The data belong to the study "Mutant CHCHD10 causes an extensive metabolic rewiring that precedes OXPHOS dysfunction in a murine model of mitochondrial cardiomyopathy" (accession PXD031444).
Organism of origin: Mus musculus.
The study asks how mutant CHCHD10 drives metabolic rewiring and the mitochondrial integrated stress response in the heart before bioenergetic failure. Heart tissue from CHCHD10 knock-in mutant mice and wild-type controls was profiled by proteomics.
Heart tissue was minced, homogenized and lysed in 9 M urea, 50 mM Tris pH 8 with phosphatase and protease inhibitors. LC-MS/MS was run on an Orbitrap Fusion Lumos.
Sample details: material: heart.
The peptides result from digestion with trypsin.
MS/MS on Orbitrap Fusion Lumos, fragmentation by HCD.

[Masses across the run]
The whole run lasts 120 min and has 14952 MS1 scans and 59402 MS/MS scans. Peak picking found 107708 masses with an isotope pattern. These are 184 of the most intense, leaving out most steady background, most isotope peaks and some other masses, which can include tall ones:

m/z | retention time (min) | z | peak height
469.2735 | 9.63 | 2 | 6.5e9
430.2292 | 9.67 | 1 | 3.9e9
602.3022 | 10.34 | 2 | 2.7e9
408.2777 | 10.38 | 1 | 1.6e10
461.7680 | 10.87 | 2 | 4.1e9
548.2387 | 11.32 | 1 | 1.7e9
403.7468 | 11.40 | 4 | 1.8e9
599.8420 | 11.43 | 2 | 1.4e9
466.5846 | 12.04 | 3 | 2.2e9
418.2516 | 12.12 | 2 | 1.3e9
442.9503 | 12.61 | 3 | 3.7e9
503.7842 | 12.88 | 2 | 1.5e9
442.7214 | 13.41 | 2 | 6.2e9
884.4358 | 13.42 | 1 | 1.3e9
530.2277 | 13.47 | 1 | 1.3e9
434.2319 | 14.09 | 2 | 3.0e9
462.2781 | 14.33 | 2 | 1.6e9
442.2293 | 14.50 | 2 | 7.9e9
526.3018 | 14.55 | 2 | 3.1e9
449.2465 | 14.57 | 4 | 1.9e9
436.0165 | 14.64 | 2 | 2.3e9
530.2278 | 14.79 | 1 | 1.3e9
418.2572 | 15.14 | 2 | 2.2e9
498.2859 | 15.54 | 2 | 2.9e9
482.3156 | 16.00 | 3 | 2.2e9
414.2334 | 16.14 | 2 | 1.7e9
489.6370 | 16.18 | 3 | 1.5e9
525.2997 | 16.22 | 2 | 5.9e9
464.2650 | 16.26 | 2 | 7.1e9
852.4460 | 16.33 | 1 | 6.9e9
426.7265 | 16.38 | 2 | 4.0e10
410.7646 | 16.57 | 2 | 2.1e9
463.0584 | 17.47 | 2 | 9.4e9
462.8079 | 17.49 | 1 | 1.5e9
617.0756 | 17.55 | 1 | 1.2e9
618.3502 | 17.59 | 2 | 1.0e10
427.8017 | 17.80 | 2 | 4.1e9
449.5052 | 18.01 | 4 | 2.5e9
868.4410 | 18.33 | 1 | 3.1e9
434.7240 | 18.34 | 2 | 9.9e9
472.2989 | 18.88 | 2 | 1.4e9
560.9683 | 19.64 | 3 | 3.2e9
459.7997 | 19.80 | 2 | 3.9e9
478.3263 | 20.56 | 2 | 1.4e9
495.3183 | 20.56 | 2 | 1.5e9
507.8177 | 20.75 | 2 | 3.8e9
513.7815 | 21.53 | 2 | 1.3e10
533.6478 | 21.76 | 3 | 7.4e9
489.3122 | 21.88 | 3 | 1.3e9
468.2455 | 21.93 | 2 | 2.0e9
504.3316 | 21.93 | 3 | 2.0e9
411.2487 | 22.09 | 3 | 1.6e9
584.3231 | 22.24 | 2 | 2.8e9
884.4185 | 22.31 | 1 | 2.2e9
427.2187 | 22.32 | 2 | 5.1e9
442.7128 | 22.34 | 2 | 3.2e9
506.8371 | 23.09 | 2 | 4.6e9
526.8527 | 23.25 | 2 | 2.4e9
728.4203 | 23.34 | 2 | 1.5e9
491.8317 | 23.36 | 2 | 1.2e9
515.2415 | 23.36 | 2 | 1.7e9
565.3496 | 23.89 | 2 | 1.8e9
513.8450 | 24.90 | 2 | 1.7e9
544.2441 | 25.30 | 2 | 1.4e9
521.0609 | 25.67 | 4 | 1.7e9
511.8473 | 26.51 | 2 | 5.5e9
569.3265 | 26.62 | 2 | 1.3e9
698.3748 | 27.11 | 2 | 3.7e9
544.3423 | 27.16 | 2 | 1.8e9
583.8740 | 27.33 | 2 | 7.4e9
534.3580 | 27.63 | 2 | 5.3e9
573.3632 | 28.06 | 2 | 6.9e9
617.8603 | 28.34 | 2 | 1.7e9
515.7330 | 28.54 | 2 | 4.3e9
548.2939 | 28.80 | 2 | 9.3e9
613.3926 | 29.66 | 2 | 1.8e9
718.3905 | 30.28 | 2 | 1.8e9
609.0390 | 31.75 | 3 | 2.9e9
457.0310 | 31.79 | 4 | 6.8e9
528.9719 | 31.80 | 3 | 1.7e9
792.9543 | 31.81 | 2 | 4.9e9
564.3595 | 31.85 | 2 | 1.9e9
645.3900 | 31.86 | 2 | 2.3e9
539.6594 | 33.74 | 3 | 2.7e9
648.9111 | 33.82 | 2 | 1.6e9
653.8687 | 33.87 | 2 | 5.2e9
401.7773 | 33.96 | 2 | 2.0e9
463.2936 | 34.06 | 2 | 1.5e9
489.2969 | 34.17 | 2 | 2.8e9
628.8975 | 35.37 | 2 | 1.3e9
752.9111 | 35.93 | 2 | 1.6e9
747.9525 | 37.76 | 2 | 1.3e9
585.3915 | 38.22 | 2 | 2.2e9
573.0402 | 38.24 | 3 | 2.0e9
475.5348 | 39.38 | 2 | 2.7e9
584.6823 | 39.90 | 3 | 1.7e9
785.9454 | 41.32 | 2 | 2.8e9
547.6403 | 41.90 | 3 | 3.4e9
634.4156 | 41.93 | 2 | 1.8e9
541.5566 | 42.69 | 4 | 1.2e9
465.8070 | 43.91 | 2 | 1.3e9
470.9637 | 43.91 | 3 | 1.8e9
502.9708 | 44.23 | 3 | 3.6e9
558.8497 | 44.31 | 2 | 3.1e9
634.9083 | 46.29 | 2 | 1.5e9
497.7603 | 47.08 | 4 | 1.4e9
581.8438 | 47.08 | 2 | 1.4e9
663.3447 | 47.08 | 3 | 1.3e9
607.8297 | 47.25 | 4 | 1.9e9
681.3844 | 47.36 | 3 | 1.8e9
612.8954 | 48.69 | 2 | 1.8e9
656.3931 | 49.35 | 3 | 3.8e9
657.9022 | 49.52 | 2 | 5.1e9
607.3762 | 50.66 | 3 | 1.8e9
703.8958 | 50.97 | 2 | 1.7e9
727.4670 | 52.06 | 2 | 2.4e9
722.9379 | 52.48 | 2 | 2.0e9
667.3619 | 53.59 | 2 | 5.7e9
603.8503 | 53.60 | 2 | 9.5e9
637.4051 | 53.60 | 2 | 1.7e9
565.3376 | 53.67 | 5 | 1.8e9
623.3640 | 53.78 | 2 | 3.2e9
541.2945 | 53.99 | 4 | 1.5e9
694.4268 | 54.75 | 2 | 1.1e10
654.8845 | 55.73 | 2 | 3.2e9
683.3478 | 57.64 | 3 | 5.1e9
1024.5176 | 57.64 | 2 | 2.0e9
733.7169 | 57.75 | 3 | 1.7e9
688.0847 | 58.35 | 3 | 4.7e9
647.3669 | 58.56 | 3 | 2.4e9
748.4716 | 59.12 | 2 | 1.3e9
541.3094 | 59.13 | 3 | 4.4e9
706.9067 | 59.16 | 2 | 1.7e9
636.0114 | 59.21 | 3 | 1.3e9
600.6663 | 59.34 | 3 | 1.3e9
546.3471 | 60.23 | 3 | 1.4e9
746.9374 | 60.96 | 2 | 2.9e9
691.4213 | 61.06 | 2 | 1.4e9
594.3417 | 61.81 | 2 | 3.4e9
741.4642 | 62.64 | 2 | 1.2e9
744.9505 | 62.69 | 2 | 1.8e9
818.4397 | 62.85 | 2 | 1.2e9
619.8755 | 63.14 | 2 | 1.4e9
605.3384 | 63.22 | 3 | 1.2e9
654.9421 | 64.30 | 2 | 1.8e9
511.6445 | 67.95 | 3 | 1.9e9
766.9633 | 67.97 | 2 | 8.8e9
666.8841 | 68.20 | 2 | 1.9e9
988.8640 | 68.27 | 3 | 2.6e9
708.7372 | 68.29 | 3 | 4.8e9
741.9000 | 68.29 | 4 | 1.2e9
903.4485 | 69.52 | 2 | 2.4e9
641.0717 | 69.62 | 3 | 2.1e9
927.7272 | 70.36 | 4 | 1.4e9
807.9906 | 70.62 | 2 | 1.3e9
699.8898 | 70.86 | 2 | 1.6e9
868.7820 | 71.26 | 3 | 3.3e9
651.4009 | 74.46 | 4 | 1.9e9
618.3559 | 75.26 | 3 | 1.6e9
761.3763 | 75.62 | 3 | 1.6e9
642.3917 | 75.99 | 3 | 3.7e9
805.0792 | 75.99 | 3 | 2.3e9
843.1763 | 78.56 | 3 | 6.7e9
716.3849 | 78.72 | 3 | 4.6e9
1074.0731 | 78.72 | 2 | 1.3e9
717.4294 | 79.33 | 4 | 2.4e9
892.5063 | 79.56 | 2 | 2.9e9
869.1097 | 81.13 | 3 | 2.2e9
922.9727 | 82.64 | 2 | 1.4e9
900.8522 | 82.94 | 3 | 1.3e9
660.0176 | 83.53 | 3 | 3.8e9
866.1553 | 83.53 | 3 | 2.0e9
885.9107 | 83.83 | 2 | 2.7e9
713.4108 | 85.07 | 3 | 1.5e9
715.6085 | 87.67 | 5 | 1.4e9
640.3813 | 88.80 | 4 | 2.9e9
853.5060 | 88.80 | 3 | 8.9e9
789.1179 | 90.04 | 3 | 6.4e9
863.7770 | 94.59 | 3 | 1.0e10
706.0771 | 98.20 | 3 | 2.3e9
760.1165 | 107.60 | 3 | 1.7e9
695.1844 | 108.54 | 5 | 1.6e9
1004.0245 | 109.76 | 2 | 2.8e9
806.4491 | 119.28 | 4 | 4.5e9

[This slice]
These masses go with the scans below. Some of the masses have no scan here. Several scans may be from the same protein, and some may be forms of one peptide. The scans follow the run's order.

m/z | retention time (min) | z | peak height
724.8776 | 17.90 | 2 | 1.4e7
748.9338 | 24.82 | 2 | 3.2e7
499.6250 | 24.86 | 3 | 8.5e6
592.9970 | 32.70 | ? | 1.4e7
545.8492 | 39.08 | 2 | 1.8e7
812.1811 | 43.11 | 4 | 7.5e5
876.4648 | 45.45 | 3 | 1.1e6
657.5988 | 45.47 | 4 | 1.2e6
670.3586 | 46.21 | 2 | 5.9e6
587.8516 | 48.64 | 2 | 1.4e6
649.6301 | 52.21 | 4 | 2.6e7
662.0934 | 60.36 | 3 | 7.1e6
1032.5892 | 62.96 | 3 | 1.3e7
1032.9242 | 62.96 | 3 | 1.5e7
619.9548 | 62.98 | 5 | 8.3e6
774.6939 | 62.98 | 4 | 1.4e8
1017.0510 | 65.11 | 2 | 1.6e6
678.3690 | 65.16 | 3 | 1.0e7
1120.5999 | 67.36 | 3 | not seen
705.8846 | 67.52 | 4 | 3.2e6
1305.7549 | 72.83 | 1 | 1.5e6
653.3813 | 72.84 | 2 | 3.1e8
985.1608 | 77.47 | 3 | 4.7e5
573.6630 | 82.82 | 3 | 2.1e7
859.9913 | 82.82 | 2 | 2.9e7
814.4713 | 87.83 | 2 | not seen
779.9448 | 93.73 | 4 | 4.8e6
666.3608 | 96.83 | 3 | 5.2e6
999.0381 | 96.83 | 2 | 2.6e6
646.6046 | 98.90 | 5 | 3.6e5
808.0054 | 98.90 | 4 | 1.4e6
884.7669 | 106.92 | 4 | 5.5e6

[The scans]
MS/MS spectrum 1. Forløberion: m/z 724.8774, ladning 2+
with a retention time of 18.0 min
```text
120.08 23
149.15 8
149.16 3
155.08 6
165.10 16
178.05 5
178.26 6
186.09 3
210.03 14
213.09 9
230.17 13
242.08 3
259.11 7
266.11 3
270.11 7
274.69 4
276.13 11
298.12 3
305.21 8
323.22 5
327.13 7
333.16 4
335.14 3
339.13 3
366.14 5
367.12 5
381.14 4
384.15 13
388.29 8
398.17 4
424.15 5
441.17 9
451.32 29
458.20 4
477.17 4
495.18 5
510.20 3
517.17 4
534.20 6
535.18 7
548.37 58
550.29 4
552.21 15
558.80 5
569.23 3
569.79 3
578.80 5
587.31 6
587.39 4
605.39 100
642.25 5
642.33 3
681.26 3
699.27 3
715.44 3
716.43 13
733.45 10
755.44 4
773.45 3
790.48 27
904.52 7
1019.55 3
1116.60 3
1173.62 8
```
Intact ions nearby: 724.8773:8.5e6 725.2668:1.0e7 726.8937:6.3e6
Suggested sequence: FQGPDNGQGPK(tmtpro) (confident, 99%)
Interpreted peaks:
ion	m/z
y_1	451.32
y_2	548.37
y_3	605.39
y_4	733.45
y_5	790.48
y_6	904.52
y_7	1019.55
y_8	1116.60
y_8^2	558.80
y_9	1173.62
y_9^2	587.31
b_2	276.13
b_3	333.16
y_3-18	587.39
y_4-18	715.44
y_4-17	716.43
y_5-17	773.45
y_8-17^2	550.29
y_9-17^2	578.80
y_10-18^2	642.33
b_2-17	259.11
b_6-17	642.25
b_7-17	699.27
int. GP	155.08
int. QG	186.09
int. PD	213.09
int. GPD	270.11
int. PDN	327.13
int. GPDN	384.15
int. QGPD	398.17
int. PDNGQG	569.23
F immonium	120.08
intact tag	305.21

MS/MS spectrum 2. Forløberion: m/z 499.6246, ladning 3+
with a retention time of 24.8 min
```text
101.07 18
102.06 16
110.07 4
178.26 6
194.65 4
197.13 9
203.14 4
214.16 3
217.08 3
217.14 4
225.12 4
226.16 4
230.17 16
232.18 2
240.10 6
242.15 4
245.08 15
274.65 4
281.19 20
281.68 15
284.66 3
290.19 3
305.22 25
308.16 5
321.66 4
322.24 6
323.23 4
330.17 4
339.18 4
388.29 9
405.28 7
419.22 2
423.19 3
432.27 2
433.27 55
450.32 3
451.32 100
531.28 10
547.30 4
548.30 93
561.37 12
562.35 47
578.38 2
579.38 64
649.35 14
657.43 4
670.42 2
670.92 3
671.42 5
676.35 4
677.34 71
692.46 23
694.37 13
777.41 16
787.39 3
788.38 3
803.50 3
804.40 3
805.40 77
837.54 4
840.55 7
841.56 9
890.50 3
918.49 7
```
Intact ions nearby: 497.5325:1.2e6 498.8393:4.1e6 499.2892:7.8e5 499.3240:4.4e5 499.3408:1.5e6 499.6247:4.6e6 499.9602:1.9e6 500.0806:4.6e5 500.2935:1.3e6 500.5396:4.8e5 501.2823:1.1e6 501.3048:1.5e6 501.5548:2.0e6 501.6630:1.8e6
Suggested sequence: (tmtpro)-QDEQLQK(tmtpro) (confident, 99%)
Interpreted peaks:
ion	m/z
y_1	451.32
y_1^2	226.16
y_2	579.38
y_2^2	290.19
y_3	692.46
b_1	433.27
b_2	548.30
b_3	677.34
b_4	805.40
b_5	918.49
y_2-18	561.37
y_2-17	562.35
y_2-17^2	281.68
y_4-17	803.50
b_2-17	531.28
b_4-18	787.39
b_4-17	788.38
a_1	405.28
a_3	649.35
a_4	777.41
a_5	890.50
int. QL-28	214.16
int. DE-28	217.08
int. QL	242.15
int. DE	245.08
Q immonium	101.07
E immonium	102.06
intact tag	305.22

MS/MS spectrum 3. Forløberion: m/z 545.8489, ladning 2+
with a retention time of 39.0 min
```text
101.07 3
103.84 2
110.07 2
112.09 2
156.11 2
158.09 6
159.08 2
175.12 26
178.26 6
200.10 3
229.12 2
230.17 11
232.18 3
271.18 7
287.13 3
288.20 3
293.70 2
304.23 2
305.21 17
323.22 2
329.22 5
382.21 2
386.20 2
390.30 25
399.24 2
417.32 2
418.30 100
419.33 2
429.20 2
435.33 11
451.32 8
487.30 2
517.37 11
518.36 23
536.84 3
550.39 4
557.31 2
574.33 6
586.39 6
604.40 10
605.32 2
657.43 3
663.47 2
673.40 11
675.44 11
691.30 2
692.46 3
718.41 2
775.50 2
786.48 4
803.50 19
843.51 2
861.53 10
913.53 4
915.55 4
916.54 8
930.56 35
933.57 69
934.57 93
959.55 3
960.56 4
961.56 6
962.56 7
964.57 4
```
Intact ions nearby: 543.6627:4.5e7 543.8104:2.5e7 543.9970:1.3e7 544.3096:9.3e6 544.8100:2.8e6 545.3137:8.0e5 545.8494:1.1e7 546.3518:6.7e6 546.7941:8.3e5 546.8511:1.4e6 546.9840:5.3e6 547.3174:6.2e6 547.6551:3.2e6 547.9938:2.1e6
Suggested sequence: (tmtpro)-LVSAQIR (confident, 99%)
Interpreted peaks:
ion	m/z
y_1	175.12
y_2	288.20
y_4	487.30
y_5	574.33
y_6	673.40
b_1	418.30
b_2	517.37
b_3	604.40
b_4	675.44
b_5	803.50
y_1-17	158.09
y_2-17	271.18
y_3-17	399.24
y_5-17	557.31
b_3-18	586.39
b_4-18	657.43
a_1	390.30
a_5	775.50
precursor-18^2	536.84
int. SA	159.08
int. AQ	200.10
int. SAQ	287.13
int. VSAQ	386.20
Q immonium	101.07
R-17 immonium	112.09
intact tag	305.21

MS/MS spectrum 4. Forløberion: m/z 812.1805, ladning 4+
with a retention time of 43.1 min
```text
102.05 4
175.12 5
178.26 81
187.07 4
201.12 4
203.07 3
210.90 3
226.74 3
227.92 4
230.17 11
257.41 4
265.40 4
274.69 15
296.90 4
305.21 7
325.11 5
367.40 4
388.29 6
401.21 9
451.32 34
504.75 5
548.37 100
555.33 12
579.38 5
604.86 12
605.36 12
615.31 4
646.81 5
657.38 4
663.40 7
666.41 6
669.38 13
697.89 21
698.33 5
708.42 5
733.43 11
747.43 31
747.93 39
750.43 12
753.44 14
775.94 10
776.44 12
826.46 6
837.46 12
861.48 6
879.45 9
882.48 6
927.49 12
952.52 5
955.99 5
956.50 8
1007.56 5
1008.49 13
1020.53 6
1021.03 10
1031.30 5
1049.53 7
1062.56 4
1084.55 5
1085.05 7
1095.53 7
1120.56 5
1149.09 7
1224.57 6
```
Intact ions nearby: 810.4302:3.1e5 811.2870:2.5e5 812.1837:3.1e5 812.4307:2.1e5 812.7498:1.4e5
Suggested sequence: (tmtpro)-QK(tmtpro)EDVEGVGTSDGEGAAGLSSDPK(tmtpro) (confident, 99%)
Interpreted peaks:
ion	m/z
y_1	451.32
y_2	548.37
y_2^2	274.69
y_3	663.40
y_4	750.43
y_5	837.46
y_7	1007.56
b_4^2	555.33
b_5^2	604.86
b_6^2	669.38
b_7^2	697.89
b_8^2	747.43
b_9^2	775.94
b_10^2	826.46
b_12^2	927.49
b_13^2	955.99
b_14^2	1020.53
b_16^2	1084.55
int. EG	187.07
int. LS	201.12
int. SD	203.07
E immonium	102.05
intact tag	305.21
b_5^2 13C	605.36
b_8^2 13C	747.93
b_9^2 13C	776.44
b_13^2 13C	956.50
b_14^2 13C	1021.03
b_16^2 13C	1085.05

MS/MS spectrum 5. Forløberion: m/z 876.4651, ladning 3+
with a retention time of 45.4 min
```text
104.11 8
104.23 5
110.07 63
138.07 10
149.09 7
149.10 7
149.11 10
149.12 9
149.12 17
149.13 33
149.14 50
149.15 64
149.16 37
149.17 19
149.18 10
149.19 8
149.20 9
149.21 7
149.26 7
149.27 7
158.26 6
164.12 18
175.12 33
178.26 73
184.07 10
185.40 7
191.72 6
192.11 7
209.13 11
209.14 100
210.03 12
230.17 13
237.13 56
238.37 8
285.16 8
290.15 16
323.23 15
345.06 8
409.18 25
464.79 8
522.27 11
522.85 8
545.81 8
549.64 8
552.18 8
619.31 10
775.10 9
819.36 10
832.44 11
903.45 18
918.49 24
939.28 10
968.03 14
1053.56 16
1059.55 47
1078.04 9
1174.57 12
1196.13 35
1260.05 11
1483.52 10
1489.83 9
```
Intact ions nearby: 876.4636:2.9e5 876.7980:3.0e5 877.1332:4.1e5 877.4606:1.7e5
Suggested sequence: HVGDLGNVTAGK(tmtpro)DGVANVSIEDR (confident, 99%)
Interpreted peaks:
ion	m/z
y_1	175.12
y_2	290.15
y_5	619.31
y_8	903.45
y_10	1059.55
y_11	1174.57
y_13^2	832.44
y_15^2	918.49
y_16^2	968.03
y_18^2	1053.56
y_21^2	1196.13
b_2	237.13
b_4	409.18
b_5	522.27
a_2	209.14
int. LGN	285.16
H immonium	110.07

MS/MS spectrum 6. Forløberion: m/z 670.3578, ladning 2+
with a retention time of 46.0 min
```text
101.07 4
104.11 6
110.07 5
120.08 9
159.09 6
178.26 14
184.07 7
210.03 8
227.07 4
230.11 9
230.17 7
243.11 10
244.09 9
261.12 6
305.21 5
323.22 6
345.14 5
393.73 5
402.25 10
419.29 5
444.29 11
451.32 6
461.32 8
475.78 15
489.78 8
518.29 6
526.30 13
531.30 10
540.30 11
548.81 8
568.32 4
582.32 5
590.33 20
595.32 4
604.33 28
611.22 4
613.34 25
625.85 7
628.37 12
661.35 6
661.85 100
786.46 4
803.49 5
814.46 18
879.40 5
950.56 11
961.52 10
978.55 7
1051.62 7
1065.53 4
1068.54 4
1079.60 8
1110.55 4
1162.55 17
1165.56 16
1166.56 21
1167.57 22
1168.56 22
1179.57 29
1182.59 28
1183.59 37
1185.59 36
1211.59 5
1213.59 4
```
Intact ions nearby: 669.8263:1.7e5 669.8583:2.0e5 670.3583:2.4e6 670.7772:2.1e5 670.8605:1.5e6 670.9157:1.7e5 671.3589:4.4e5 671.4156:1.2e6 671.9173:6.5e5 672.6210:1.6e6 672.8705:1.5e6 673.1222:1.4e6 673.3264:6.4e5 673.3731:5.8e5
Suggested sequence: (tmtpro)-RPSWFTQN (fairly confident, 95%)
Interpreted peaks:
ion	m/z
y_2	261.12
y_7	879.40
b_1	461.32
b_5	978.55
b_5^2	489.78
b_6	1079.60
b_6^2	540.30
b_7^2	604.33
y_2-18	243.11
y_2-17	244.09
y_3-17	345.14
b_3-17	628.37
b_4-17	814.46
b_5-17	961.52
b_6-18^2	531.30
b_7-18^2	595.32
a_5	950.56
precursor-18^2	661.35
precursor-17^2	661.85
Q immonium	101.07
F immonium	120.08
W immonium	159.09
intact tag	305.21

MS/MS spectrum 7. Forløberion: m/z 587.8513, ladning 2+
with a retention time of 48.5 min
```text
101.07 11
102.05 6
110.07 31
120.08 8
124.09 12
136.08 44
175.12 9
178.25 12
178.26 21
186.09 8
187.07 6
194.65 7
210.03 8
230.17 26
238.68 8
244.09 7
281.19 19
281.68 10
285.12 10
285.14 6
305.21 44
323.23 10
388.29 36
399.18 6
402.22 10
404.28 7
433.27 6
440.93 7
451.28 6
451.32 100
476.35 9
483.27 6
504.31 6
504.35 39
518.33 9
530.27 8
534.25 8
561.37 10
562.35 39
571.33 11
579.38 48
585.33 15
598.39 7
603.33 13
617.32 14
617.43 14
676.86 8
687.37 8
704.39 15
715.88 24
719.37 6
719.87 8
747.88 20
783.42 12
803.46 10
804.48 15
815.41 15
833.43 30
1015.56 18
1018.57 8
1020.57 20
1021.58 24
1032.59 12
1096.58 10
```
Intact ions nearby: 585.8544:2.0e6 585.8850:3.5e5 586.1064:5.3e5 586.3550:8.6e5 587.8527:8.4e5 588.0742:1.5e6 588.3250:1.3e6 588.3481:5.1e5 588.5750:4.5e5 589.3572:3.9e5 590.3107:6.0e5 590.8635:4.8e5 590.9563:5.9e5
Suggested sequence: no confident match

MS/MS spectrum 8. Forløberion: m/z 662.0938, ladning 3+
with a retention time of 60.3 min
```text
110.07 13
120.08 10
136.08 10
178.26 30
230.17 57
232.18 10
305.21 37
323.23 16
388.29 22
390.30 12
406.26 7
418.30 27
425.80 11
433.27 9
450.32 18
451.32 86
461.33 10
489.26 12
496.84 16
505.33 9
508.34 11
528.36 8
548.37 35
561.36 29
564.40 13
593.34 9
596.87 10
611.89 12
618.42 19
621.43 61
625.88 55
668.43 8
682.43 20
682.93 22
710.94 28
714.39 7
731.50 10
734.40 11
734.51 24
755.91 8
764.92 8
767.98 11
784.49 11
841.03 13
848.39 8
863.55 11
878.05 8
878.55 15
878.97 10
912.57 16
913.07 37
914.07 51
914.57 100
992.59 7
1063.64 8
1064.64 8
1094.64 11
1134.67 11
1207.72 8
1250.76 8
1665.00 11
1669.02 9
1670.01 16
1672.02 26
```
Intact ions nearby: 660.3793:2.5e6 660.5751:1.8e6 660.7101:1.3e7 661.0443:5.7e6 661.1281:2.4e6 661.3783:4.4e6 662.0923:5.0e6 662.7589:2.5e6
Suggested sequence: (tmtpro)-LK(tmtpro)AAEEIGIK(tmtpro) (confident, 99%)
Interpreted peaks:
ion	m/z
y_1	451.32
y_2	564.40
y_3	621.43
y_4	734.51
y_5	863.55
y_6	992.59
y_7	1063.64
y_8	1134.67
b_1	418.30
b_2^2	425.80
b_3^2	461.33
b_4^2	496.84
b_5^2	561.36
b_6	1250.76
b_6^2	625.88
b_7^2	682.43
b_8^2	710.94
a_1	390.30
intact tag	305.21
b_7^2 13C	682.93
y_7 13C	1064.64

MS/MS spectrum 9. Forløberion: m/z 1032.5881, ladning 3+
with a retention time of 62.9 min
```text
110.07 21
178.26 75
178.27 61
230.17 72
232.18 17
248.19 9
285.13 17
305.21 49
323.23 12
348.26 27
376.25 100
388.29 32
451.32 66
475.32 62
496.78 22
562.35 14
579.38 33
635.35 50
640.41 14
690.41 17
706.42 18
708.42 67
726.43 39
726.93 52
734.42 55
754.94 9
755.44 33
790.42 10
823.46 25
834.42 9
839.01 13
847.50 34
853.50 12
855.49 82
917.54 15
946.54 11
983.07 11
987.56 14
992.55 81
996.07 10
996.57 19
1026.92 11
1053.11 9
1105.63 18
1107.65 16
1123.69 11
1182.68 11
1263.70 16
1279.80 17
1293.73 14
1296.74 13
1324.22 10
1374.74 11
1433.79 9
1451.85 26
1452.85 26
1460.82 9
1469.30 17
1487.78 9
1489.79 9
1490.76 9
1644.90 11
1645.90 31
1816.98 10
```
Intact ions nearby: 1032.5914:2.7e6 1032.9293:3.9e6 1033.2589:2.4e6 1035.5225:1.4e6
Suggested sequence: (tmtpro)-AVC(cam)VLK(tmtpro)GDGPVQGTIHFEQK(tmtpro) (confident, 99%)
Interpreted peaks:
ion	m/z
y_1	451.32
y_2	579.38
y_3	708.42
y_4	855.49
y_5	992.55
y_5^2	496.78
y_6	1105.63
y_8	1263.70
y_12	1644.90
b_1	376.25
b_2	475.32
b_3	635.35
b_4	734.42
b_5	847.50
b_6	1279.80
b_6^2	640.41
b_8	1451.85
b_8^2	726.43
b_9^2	754.94
b_14^2	996.07
y_2-17	562.35
y_3-18	690.41
y_9-17	1374.74
b_14-17^2	987.56
a_1	348.26
a_4	706.42
precursor-17^3	1026.92
int. HF	285.13
H immonium	110.07
intact tag	305.21
b_8^2 13C	726.93
b_14^2 13C	996.57
b_8 13C	1452.85

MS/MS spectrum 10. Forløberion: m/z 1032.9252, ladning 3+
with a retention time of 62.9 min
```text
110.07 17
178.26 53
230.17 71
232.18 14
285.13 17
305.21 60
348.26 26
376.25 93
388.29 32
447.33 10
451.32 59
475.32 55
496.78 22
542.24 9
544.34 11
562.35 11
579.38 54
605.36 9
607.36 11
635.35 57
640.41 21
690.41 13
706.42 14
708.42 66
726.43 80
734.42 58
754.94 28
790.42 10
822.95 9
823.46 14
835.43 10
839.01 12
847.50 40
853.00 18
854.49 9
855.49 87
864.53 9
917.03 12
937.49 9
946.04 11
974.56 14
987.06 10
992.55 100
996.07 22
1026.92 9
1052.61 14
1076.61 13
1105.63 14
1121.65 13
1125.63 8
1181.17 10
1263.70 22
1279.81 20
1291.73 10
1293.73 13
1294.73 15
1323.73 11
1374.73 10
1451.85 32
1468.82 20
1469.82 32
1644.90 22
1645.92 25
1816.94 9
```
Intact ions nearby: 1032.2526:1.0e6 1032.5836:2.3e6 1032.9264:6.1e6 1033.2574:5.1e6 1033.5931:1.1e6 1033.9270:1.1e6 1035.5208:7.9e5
Suggested sequence: (tmtpro)-AVC(cam)VLK(tmtpro)GDGPVQGTIHFEQK(tmtpro) selected as M+1 (confident, 99%)
Interpreted peaks:
ion	m/z
y_1	451.32
y_2	579.38
y_3	708.42
y_4	855.49
y_5	992.55
y_5^2	496.78
y_6	1105.63
y_8	1263.70
y_12	1644.90
y_12^2	822.95
y_14	1816.94
b_1	376.25
b_2	475.32
b_3	635.35
b_4	734.42
b_5	847.50
b_6	1279.81
b_6^2	640.41
b_8	1451.85
b_8^2	726.43
b_9^2	754.94
b_11^2	853.00
b_12^2	917.03
b_14^2	996.07
b_15^2	1052.61
y_2-17	562.35
y_3-18	690.41
y_9-17	1374.73
b_14-18^2	987.06
a_1	348.26
a_2	447.33
a_3	607.36
a_4	706.42
precursor-17^3	1026.92
int. HF	285.13
int. HFEQ	542.24
int. K(tmtpro)GD	605.36
H immonium	110.07
intact tag	305.21
y_12^2 13C	823.46
y_12 13C	1645.92

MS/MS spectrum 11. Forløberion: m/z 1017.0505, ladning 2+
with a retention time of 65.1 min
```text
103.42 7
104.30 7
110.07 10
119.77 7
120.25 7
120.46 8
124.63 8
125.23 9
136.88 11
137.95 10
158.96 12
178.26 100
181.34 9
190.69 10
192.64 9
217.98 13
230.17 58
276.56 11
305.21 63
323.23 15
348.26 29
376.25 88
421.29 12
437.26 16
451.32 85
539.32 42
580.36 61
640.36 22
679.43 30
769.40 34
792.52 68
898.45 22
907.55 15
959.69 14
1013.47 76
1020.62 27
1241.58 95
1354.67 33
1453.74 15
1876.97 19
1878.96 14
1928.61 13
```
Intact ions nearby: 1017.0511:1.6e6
Suggested sequence: (tmtpro)-AYTEEDLDLVEK(tmtpro) (confident, 99%)
Interpreted peaks:
ion	m/z
y_1	451.32
y_2	580.36
y_3	679.43
y_4	792.52
y_5	907.55
y_6	1020.62
b_1	376.25
b_2	539.32
b_3	640.36
b_4	769.40
b_5	898.45
b_6	1013.47
b_8	1241.58
b_9	1354.67
b_10	1453.74
a_1	348.26
intact tag	305.21

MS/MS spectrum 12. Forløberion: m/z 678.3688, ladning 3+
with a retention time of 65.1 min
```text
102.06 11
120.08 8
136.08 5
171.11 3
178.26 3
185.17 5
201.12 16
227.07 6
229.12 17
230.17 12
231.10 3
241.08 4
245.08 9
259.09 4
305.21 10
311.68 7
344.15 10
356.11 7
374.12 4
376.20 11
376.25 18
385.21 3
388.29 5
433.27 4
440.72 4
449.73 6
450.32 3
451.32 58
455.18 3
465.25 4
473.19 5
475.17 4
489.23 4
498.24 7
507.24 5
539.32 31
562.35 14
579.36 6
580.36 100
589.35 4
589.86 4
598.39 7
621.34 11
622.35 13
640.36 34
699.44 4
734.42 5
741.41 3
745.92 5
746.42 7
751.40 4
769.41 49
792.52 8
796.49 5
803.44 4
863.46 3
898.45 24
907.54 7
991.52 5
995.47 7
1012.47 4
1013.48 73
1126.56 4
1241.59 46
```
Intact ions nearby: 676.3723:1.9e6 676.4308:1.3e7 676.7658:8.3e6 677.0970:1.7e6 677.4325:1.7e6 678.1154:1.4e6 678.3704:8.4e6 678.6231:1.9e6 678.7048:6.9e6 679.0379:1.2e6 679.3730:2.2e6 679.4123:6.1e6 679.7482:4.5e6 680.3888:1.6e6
Same neutral mass as scan 11, in a different charge state and at about the same time. The peaks in common include scan 11's b_4, b_5, b_6, b_8, y_1, y_2, y_4 and y_5.
Suggested sequence: (tmtpro)-AYTEEDLDLVEK(tmtpro) (confident, 99%)
Interpreted peaks:
ion	m/z
y_1	451.32
y_2	580.36
y_4	792.52
y_5	907.54
b_1	376.25
b_2	539.32
b_3	640.36
b_4	769.41
b_5	898.45
b_6	1013.48
b_7	1126.56
b_8	1241.59
y_2-18	562.35
b_3-18	622.35
b_4-18	751.40
b_6-18	995.47
a_4	741.41
int. DL-28	201.12
int. ED-18	227.07
int. DL	229.12
int. TE	231.10
int. EE-18	241.08
int. ED	245.08
int. EE	259.09
int. DLD	344.15
int. EED-18	356.11
int. EED	374.12
int. EDLD	473.19
int. TEED	475.17
E immonium	102.06
Y immonium	136.08
intact tag	305.21

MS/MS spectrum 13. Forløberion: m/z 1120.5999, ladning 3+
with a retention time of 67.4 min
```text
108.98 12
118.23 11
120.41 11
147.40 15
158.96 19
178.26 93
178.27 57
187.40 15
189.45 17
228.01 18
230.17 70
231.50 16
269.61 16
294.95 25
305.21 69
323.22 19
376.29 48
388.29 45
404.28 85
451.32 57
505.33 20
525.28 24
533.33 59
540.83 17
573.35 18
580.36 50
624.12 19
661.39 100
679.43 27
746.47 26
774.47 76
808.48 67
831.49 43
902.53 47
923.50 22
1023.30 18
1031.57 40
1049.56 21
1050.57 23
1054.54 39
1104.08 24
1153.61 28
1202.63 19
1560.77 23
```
Suggested sequence: (tmtpro)-VEQLGAEGNVEESQK(tmtpro)VMDEVEK(tmtpro) (confident, 99%)
Interpreted peaks:
ion	m/z
y_1	451.32
y_2	580.36
y_3	679.43
y_4	808.48
y_5	923.50
y_6	1054.54
y_7	1153.61
b_1	404.28
b_2	533.33
b_3	661.39
b_4	774.47
b_5	831.49
b_6	902.53
b_7	1031.57
b_9	1202.63
b_15^2	1104.08
a_1	376.29
a_2	505.33
a_4	746.47
intact tag	305.21

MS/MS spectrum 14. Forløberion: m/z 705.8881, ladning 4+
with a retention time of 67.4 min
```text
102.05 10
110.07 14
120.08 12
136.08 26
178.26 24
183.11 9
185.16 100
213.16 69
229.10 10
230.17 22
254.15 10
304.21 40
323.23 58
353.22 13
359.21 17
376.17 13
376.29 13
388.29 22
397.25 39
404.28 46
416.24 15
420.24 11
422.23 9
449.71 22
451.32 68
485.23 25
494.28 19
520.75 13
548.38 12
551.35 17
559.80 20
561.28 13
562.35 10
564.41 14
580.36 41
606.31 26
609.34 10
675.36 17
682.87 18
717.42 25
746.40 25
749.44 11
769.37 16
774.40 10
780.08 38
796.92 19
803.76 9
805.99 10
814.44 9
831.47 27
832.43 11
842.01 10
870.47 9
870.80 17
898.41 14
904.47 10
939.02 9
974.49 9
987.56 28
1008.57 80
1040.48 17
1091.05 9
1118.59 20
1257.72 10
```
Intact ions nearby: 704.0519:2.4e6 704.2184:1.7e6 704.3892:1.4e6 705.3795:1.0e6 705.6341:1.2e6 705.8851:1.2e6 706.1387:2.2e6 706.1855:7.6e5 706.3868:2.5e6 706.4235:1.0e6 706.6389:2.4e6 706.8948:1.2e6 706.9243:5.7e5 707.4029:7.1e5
Suggested sequence: (tmtpro)-N(deam)GEYEAAVALEK(tmtpro)QEDLK(tmtpro) (fairly confident, 90%)
Interpreted peaks:
ion	m/z
y_1	451.32
y_2	564.41
y_7^2	749.44
y_8^2	805.99
b_1	420.24
b_3	606.31
b_4	769.37
b_5	898.41
b_7	1040.48
E immonium	102.05
Y immonium	136.08

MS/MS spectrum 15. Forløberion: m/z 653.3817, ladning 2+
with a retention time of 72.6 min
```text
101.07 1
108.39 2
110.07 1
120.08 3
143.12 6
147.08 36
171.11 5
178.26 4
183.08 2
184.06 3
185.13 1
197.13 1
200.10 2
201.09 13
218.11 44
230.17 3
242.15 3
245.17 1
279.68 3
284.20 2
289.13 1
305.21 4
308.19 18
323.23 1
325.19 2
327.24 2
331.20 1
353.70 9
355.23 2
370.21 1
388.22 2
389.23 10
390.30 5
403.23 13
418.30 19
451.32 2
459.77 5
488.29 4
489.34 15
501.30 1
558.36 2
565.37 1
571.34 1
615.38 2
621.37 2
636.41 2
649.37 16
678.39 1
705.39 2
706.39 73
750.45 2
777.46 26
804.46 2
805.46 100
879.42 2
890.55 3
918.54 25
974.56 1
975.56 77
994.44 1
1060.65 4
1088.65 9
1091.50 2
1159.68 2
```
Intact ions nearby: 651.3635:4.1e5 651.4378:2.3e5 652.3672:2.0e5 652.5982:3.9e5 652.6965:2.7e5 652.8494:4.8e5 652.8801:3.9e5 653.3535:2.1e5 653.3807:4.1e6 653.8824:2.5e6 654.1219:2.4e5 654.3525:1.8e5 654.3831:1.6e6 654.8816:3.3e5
Suggested sequence: (tmtpro)-LAC(cam)GVIGIAQ (confident, 99%)
Interpreted peaks:
ion	m/z
y_1	147.08
y_2	218.11
y_3	331.20
y_4	388.22
y_5	501.30
b_1	418.30
b_2	489.34
b_3	649.37
b_4	706.39
b_5	805.46
b_6	918.54
b_7	975.56
b_8	1088.65
b_9	1159.68
y_2-18	200.10
y_2-17	201.09
y_4-18	370.21
a_1	390.30
a_3	621.37
a_4	678.39
a_5	777.46
a_6	890.55
a_8	1060.65
int. IG-28	143.12
int. IG	171.11
int. IA	185.13
int. GIA	242.15
int. IGI	284.20
int. IGIA	355.23
Q immonium	101.07
intact tag	305.21

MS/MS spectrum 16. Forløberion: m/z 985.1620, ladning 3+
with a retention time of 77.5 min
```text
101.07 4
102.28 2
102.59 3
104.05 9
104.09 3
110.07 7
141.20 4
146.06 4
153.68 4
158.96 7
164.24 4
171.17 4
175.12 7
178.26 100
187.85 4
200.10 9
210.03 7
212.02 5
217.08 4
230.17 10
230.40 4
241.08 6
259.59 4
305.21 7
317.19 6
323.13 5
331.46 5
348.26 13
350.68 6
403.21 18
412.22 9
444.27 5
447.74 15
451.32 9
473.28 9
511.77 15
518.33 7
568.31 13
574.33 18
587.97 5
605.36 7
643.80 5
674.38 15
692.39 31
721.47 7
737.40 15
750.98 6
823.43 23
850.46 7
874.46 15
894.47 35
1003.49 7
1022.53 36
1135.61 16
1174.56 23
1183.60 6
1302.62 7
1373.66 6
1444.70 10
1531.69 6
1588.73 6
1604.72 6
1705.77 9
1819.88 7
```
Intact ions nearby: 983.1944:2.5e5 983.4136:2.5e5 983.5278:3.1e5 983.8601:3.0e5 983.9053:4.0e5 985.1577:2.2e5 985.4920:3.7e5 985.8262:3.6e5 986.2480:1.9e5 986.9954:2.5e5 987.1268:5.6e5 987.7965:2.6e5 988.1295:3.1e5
Suggested sequence: (tmtpro)-GVGSSMAQLLTC(cam)AAQGNEHYTGVAAR (confident, 99%)
Interpreted peaks:
ion	m/z
y_1	175.12
y_3	317.19
y_5	473.28
y_6	574.33
y_7	737.40
y_8	874.46
y_9	1003.49
y_11	1174.56
y_12	1302.62
y_13	1373.66
y_14	1444.70
y_15	1604.72
y_16	1705.77
b_3	518.33
b_4	605.36
b_5	692.39
b_6	823.43
b_7	894.47
b_8	1022.53
b_9	1135.61
b_5-18	674.38
int. AQ	200.10
Q immonium	101.07
M immonium	104.05
H immonium	110.07
intact tag	305.21

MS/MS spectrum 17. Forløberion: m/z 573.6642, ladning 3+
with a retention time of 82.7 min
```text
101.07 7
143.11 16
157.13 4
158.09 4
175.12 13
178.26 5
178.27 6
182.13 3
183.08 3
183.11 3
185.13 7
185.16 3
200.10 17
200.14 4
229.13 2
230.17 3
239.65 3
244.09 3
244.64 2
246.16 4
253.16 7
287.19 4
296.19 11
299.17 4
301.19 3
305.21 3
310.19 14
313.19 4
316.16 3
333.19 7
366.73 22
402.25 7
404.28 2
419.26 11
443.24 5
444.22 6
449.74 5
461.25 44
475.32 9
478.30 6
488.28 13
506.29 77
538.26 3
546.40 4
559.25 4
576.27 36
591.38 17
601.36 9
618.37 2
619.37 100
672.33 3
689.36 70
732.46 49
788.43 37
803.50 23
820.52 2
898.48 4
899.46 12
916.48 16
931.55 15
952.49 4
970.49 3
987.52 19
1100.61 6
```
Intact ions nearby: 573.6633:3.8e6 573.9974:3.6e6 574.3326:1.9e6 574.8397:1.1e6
Suggested sequence: (tmtpro)-NSILAQVLDQSAR (confident, 99%)
Interpreted peaks:
ion	m/z
y_1	175.12
y_2	246.16
y_3	333.19
y_4	461.25
y_5	576.27
y_6	689.36
y_7	788.43
y_8	916.48
y_9	987.52
y_10	1100.61
b_1	419.26
b_2	506.29
b_3	619.37
b_4	732.46
b_5	803.50
b_6	931.55
y_1-17	158.09
y_2-17	229.13
y_3-17	316.16
y_4-18	443.24
y_4-17	444.22
y_5-17	559.25
y_6-17	672.33
y_8-18	898.48
y_8-17	899.46
y_8-18^2	449.74
y_9-17	970.49
b_2-18	488.28
b_3-18	601.36
a_2	478.30
a_3	591.38
int. LA-28	157.13
int. LA	185.13
int. AQ	200.10
int. DQ	244.09
int. AQV	299.17
int. LAQ	313.19
Q immonium	101.07
intact tag	305.21

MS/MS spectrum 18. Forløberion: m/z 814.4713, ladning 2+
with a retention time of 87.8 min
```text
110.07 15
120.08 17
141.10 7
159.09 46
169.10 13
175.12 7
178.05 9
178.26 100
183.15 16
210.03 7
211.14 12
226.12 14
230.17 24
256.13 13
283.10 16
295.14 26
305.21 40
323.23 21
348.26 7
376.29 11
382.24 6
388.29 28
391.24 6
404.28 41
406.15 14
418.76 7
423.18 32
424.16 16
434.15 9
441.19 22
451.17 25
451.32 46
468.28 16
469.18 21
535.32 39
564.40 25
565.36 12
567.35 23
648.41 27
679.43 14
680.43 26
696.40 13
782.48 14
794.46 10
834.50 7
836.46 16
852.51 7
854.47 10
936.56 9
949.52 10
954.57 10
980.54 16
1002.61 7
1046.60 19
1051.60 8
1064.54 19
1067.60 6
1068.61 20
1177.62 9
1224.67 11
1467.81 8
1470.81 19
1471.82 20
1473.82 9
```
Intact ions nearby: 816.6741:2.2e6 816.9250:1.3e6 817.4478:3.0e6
Suggested sequence: (tmtpro)-VMIWDDLK(tmtpro) (confident, 99%)
Interpreted peaks:
ion	m/z
y_1	451.32
y_2	564.40
y_3	679.43
y_4	794.46
y_5	980.54
y_7	1224.67
b_1	404.28
b_2	535.32
b_3	648.41
b_5	949.52
b_6	1064.54
b_7	1177.62
a_1	376.29
W immonium	159.09
intact tag	305.21

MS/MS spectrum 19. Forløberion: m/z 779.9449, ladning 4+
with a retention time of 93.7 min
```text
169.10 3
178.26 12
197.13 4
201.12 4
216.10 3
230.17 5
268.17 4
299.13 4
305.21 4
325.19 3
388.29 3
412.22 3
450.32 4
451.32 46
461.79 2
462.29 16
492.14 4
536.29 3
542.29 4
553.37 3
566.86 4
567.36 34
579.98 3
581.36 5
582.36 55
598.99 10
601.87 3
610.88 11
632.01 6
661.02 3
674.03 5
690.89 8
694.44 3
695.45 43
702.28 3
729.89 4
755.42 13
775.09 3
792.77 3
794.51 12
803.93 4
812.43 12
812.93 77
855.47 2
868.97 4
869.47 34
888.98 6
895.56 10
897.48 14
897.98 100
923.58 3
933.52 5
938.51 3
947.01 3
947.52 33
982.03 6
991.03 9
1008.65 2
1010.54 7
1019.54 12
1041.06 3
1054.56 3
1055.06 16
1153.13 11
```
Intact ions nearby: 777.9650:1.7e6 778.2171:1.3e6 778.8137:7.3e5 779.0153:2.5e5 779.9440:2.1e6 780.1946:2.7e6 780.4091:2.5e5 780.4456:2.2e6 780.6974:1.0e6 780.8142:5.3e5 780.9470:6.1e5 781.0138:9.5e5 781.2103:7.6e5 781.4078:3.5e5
Suggested sequence: (tmtpro)-K(tmtpro)GEPISC(cam)EDLGVSGALTVLMK(tmtpro) (confident, 99%)
Interpreted peaks:
ion	m/z
y_1	451.32
y_2	582.36
y_3	695.45
y_4	794.51
y_5	895.56
y_6	1008.65
b_3	923.58
b_3^2	462.29
b_5^2	567.36
b_6^2	610.88
b_7^2	690.89
b_8^2	755.42
b_9^2	812.93
b_10^2	869.47
b_11^2	897.98
b_12^2	947.52
b_13^2	991.03
b_14^2	1019.54
b_15^2	1055.06
b_6-18^2	601.87
b_9-18^2	803.93
b_11-18^2	888.98
b_12-18^2	938.51
b_13-18^2	982.03
b_14-18^2	1010.54
b_17-18^2	1153.13
int. IS	201.12
int. SGA	216.10
int. SC(cam)ED	492.14
int. PISC(cam)ED	702.28
intact tag	305.21

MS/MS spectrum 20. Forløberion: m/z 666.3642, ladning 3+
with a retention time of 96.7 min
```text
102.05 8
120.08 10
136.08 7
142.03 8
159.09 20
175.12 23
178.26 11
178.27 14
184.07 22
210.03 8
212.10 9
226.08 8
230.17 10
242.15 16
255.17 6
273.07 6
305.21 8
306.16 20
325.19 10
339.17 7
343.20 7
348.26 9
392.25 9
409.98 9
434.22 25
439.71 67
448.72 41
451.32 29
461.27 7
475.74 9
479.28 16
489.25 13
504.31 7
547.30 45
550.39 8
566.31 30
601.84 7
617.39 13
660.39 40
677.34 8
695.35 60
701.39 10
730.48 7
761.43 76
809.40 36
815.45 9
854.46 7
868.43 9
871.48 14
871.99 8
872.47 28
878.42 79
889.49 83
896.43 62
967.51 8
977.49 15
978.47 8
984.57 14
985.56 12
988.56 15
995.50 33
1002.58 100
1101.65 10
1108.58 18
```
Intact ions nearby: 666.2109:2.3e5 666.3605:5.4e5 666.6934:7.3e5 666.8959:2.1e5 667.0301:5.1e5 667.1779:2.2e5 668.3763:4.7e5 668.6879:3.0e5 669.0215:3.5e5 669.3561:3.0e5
Suggested sequence: (tmtpro)-SSSENSVLQTLLQMR (confident, 99%)
Interpreted peaks:
ion	m/z
y_1	175.12
y_2	306.16
y_3	434.22
y_4	547.30
y_5	660.39
y_6	761.43
y_7	889.49
y_8	1002.58
y_9	1101.65
b_1	392.25
b_2	479.28
b_3	566.31
b_4	695.35
b_5	809.40
b_6	896.43
b_7	995.50
b_8	1108.58
y_7-18	871.48
y_7-17	872.47
y_8-18	984.57
y_8-17	985.56
b_2-18	461.27
b_4-18	677.34
b_6-18	878.42
b_7-18	977.49
b_7-17	978.47
a_6	868.43
int. LQ	242.15
int. LQT-18	325.19
int. LQT	343.20
E immonium	102.05
intact tag	305.21

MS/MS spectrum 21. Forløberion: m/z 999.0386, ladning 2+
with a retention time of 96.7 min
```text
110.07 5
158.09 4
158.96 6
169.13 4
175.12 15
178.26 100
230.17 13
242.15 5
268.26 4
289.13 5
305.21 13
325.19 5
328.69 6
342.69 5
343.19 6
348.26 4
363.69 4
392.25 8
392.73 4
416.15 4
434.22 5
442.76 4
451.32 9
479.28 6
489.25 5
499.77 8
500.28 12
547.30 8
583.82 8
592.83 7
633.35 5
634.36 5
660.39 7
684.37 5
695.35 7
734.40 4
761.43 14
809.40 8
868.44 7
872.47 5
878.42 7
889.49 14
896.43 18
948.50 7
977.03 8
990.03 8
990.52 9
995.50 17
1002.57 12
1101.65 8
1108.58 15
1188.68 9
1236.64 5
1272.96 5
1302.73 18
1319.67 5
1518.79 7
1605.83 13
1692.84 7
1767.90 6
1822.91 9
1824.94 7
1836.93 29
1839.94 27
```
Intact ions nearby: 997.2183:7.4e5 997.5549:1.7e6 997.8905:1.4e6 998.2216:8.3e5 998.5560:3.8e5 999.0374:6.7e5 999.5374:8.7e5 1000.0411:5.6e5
The same neutral mass as scan 20, in a different charge state and at about the same time. Shared peaks include scan 20's y_1, y_3, y_4, y_5, y_6, y_7, y_8 and y_9.
Suggested sequence: (tmtpro)-SSSENSVLQTLLQMR (confident, 99%)
Interpreted peaks:
ion	m/z
y_1	175.12
y_3	434.22
y_4	547.30
y_5	660.39
y_6	761.43
y_7	889.49
y_8	1002.57
y_9	1101.65
y_10	1188.68
y_11	1302.73
y_13	1518.79
y_14	1605.83
b_1	392.25
b_2	479.28
b_4	695.35
b_5	809.40
b_6	896.43
b_7	995.50
b_8	1108.58
b_9	1236.64
y_1-17	158.09
y_2-17	289.13
y_7-17	872.47
b_6-18	878.42
b_10-18	1319.67
a_6	868.44
precursor-18^2	990.03
precursor-17^2	990.52
int. LQ	242.15
intact tag	305.21

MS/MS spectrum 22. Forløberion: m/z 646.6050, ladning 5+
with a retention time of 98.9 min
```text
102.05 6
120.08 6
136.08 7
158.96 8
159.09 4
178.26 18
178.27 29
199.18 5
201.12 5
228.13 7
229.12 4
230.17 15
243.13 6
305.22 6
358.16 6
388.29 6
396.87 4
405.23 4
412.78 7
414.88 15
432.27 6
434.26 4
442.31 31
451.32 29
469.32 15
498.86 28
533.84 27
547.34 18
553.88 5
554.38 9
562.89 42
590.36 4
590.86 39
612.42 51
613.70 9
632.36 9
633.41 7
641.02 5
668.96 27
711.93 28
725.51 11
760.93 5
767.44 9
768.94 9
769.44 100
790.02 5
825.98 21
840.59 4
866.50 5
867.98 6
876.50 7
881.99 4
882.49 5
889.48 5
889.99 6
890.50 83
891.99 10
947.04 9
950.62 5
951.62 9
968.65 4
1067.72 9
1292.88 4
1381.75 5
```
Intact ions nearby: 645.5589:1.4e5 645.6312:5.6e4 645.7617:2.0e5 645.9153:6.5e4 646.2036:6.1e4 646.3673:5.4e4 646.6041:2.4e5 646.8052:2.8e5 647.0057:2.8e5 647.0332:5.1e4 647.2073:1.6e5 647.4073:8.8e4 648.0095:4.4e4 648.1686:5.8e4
Suggested sequence: (tmtpro)-SK(tmtpro)LENLEDLEIIVQLK(tmtpro)K(tmtpro) (confident, 99%)
Interpreted peaks:
ion	m/z
y_1	451.32
y_2^2	442.31
y_3^2	498.86
y_4^2	562.89
y_5^2	612.42
y_6^2	668.96
y_7^2	725.51
y_8^2	790.02
b_2^2	412.78
b_3^2	469.32
b_4^2	533.84
b_5^2	590.86
b_7^2	711.93
b_8^2	769.44
b_9^2	825.98
b_10^2	890.50
b_11^2	947.04
y_4-17^2	554.38
b_8-17^2	760.93
b_10-17^2	881.99
int. DL-28	201.12
int. NL	228.13
int. DL	229.12
int. LE	243.13
int. LED	358.16
E immonium	102.05
intact tag	305.22
b_10-17^2 13C	882.49

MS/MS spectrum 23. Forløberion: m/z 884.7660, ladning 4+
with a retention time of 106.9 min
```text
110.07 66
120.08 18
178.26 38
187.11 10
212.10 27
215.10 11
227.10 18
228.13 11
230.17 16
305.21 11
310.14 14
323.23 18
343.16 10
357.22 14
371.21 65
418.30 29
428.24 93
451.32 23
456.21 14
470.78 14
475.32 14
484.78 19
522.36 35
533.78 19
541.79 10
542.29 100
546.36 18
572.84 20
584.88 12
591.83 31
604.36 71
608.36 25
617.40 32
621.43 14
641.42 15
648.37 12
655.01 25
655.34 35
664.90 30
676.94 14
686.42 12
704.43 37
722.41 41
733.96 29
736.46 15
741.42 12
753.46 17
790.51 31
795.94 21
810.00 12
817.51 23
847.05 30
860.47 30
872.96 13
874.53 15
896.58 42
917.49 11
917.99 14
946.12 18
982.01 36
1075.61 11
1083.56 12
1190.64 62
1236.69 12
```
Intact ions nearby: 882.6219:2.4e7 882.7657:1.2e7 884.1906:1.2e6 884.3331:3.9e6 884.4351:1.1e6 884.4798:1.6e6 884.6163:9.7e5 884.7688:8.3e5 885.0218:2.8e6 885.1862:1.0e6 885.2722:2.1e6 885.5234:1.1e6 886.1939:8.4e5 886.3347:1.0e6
Suggested sequence: (tmtpro)-LGAASLGSNDPETQVVLINAIK(tmtpro)DVAK(tmtpro) (confident, 99%)
Interpreted peaks:
ion	m/z
y_1	451.32
y_2	522.36
y_3	621.43
y_4	736.46
y_5^2	584.88
y_6^2	641.42
y_7^2	676.94
y_8^2	733.96
y_9^2	790.51
y_10^2	847.05
y_11^2	896.58
y_12^2	946.12
b_1	418.30
b_2	475.32
b_3	546.36
b_4	617.40
b_5	704.43
b_6	817.51
b_7	874.53
b_9	1075.61
b_10	1190.64
b_5-18	686.42
int. PETQ	456.21
intact tag	305.21

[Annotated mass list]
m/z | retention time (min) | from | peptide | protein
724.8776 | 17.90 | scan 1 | FQGPDNGQGPK(tmtpro) | Txnl1
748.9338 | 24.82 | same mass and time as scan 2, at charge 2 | (tmtpro)-QDEQLQK(tmtpro) | Clta
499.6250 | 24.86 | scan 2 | (tmtpro)-QDEQLQK(tmtpro) | Clta
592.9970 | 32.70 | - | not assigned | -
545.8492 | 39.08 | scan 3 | (tmtpro)-LVSAQIR | Mthfd1
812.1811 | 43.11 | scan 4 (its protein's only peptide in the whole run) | (tmtpro)-QK(tmtpro)EDVEGVGTSDGEGAAGLSSDPK(tmtpro) | Cdc26 (rests on one peptide)
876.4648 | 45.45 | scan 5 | HVGDLGNVTAGK(tmtpro)DGVANVSIEDR | Sod1
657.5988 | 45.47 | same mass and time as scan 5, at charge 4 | HVGDLGNVTAGK(tmtpro)DGVANVSIEDR | Sod1
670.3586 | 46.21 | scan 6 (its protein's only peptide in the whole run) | (tmtpro)-RPSWFTQN | Mrpl32 (rests on one peptide)
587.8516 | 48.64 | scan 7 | not assigned | -
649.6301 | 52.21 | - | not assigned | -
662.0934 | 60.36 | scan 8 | (tmtpro)-LK(tmtpro)AAEEIGIK(tmtpro) | Mthfd1
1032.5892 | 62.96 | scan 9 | (tmtpro)-AVC(cam)VLK(tmtpro)GDGPVQGTIHFEQK(tmtpro) | Sod1
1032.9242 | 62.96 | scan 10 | (tmtpro)-AVC(cam)VLK(tmtpro)GDGPVQGTIHFEQK(tmtpro) selected as M+1 | Sod1
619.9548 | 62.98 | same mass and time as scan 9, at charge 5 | (tmtpro)-AVC(cam)VLK(tmtpro)GDGPVQGTIHFEQK(tmtpro) | Sod1
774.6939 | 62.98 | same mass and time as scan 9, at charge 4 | (tmtpro)-AVC(cam)VLK(tmtpro)GDGPVQGTIHFEQK(tmtpro) | Sod1
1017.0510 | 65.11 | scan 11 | (tmtpro)-AYTEEDLDLVEK(tmtpro) | Mthfd1
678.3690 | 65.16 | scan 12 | (tmtpro)-AYTEEDLDLVEK(tmtpro) | Mthfd1
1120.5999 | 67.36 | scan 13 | (tmtpro)-VEQLGAEGNVEESQK(tmtpro)VMDEVEK(tmtpro) | Luc7l2
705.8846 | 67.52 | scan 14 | (tmtpro)-N(deam)GEYEAAVALEK(tmtpro)QEDLK(tmtpro) | Ankrd1
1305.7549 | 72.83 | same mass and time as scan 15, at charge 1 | (tmtpro)-LAC(cam)GVIGIAQ | Sod1
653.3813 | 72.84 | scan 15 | (tmtpro)-LAC(cam)GVIGIAQ | Sod1
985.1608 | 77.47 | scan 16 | (tmtpro)-GVGSSMAQLLTC(cam)AAQGNEHYTGVAAR | Tln2
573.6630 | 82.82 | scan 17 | (tmtpro)-NSILAQVLDQSAR | Pdcd5
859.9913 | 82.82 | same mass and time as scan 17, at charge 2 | (tmtpro)-NSILAQVLDQSAR | Pdcd5
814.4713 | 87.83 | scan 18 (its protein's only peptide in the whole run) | (tmtpro)-VMIWDDLK(tmtpro) | Wdr45b (rests on one peptide)
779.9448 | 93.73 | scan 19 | (tmtpro)-K(tmtpro)GEPISC(cam)EDLGVSGALTVLMK(tmtpro) | Mthfd1
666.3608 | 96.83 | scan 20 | (tmtpro)-SSSENSVLQTLLQMR | Mrps35
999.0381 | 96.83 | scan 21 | (tmtpro)-SSSENSVLQTLLQMR | Mrps35
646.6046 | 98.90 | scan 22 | (tmtpro)-SK(tmtpro)LENLEDLEIIVQLK(tmtpro)K(tmtpro) | Ankrd1
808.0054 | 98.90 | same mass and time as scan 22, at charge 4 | (tmtpro)-SK(tmtpro)LENLEDLEIIVQLK(tmtpro)K(tmtpro) | Ankrd1
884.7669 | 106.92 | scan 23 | (tmtpro)-LGAASLGSNDPETQVVLINAIK(tmtpro)DVAK(tmtpro) | Tln2

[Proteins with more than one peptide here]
- Scans 3, 8, 11, 12 and 19: 4 peptides of C-1-tetrahydrofolate synthase, cytoplasmic (Mthfd1, Q922D8). These scans cover residues 11-17, 57-66, 596-616 and 722-733 of its 935 residues.
- Scans 5, 9, 10 and 15: 3 peptides of Superoxide dismutase [Cu-Zn] (Sod1, P08228). These scans cover residues 5-24, 81-103 and 145-154 of its 154 residues.
- Scans 14 and 22: 2 peptides of Ankyrin repeat domain-containing protein 1 (Ankrd1, Q9CR42). These scans cover residues 30-46 and 79-95 of its 319 residues.
- Scans 16 and 23: 2 peptides of Talin-2 (Tln2, Q71LX4). These scans cover residues 1100-1125 and 1976-2001 of its 2375 residues.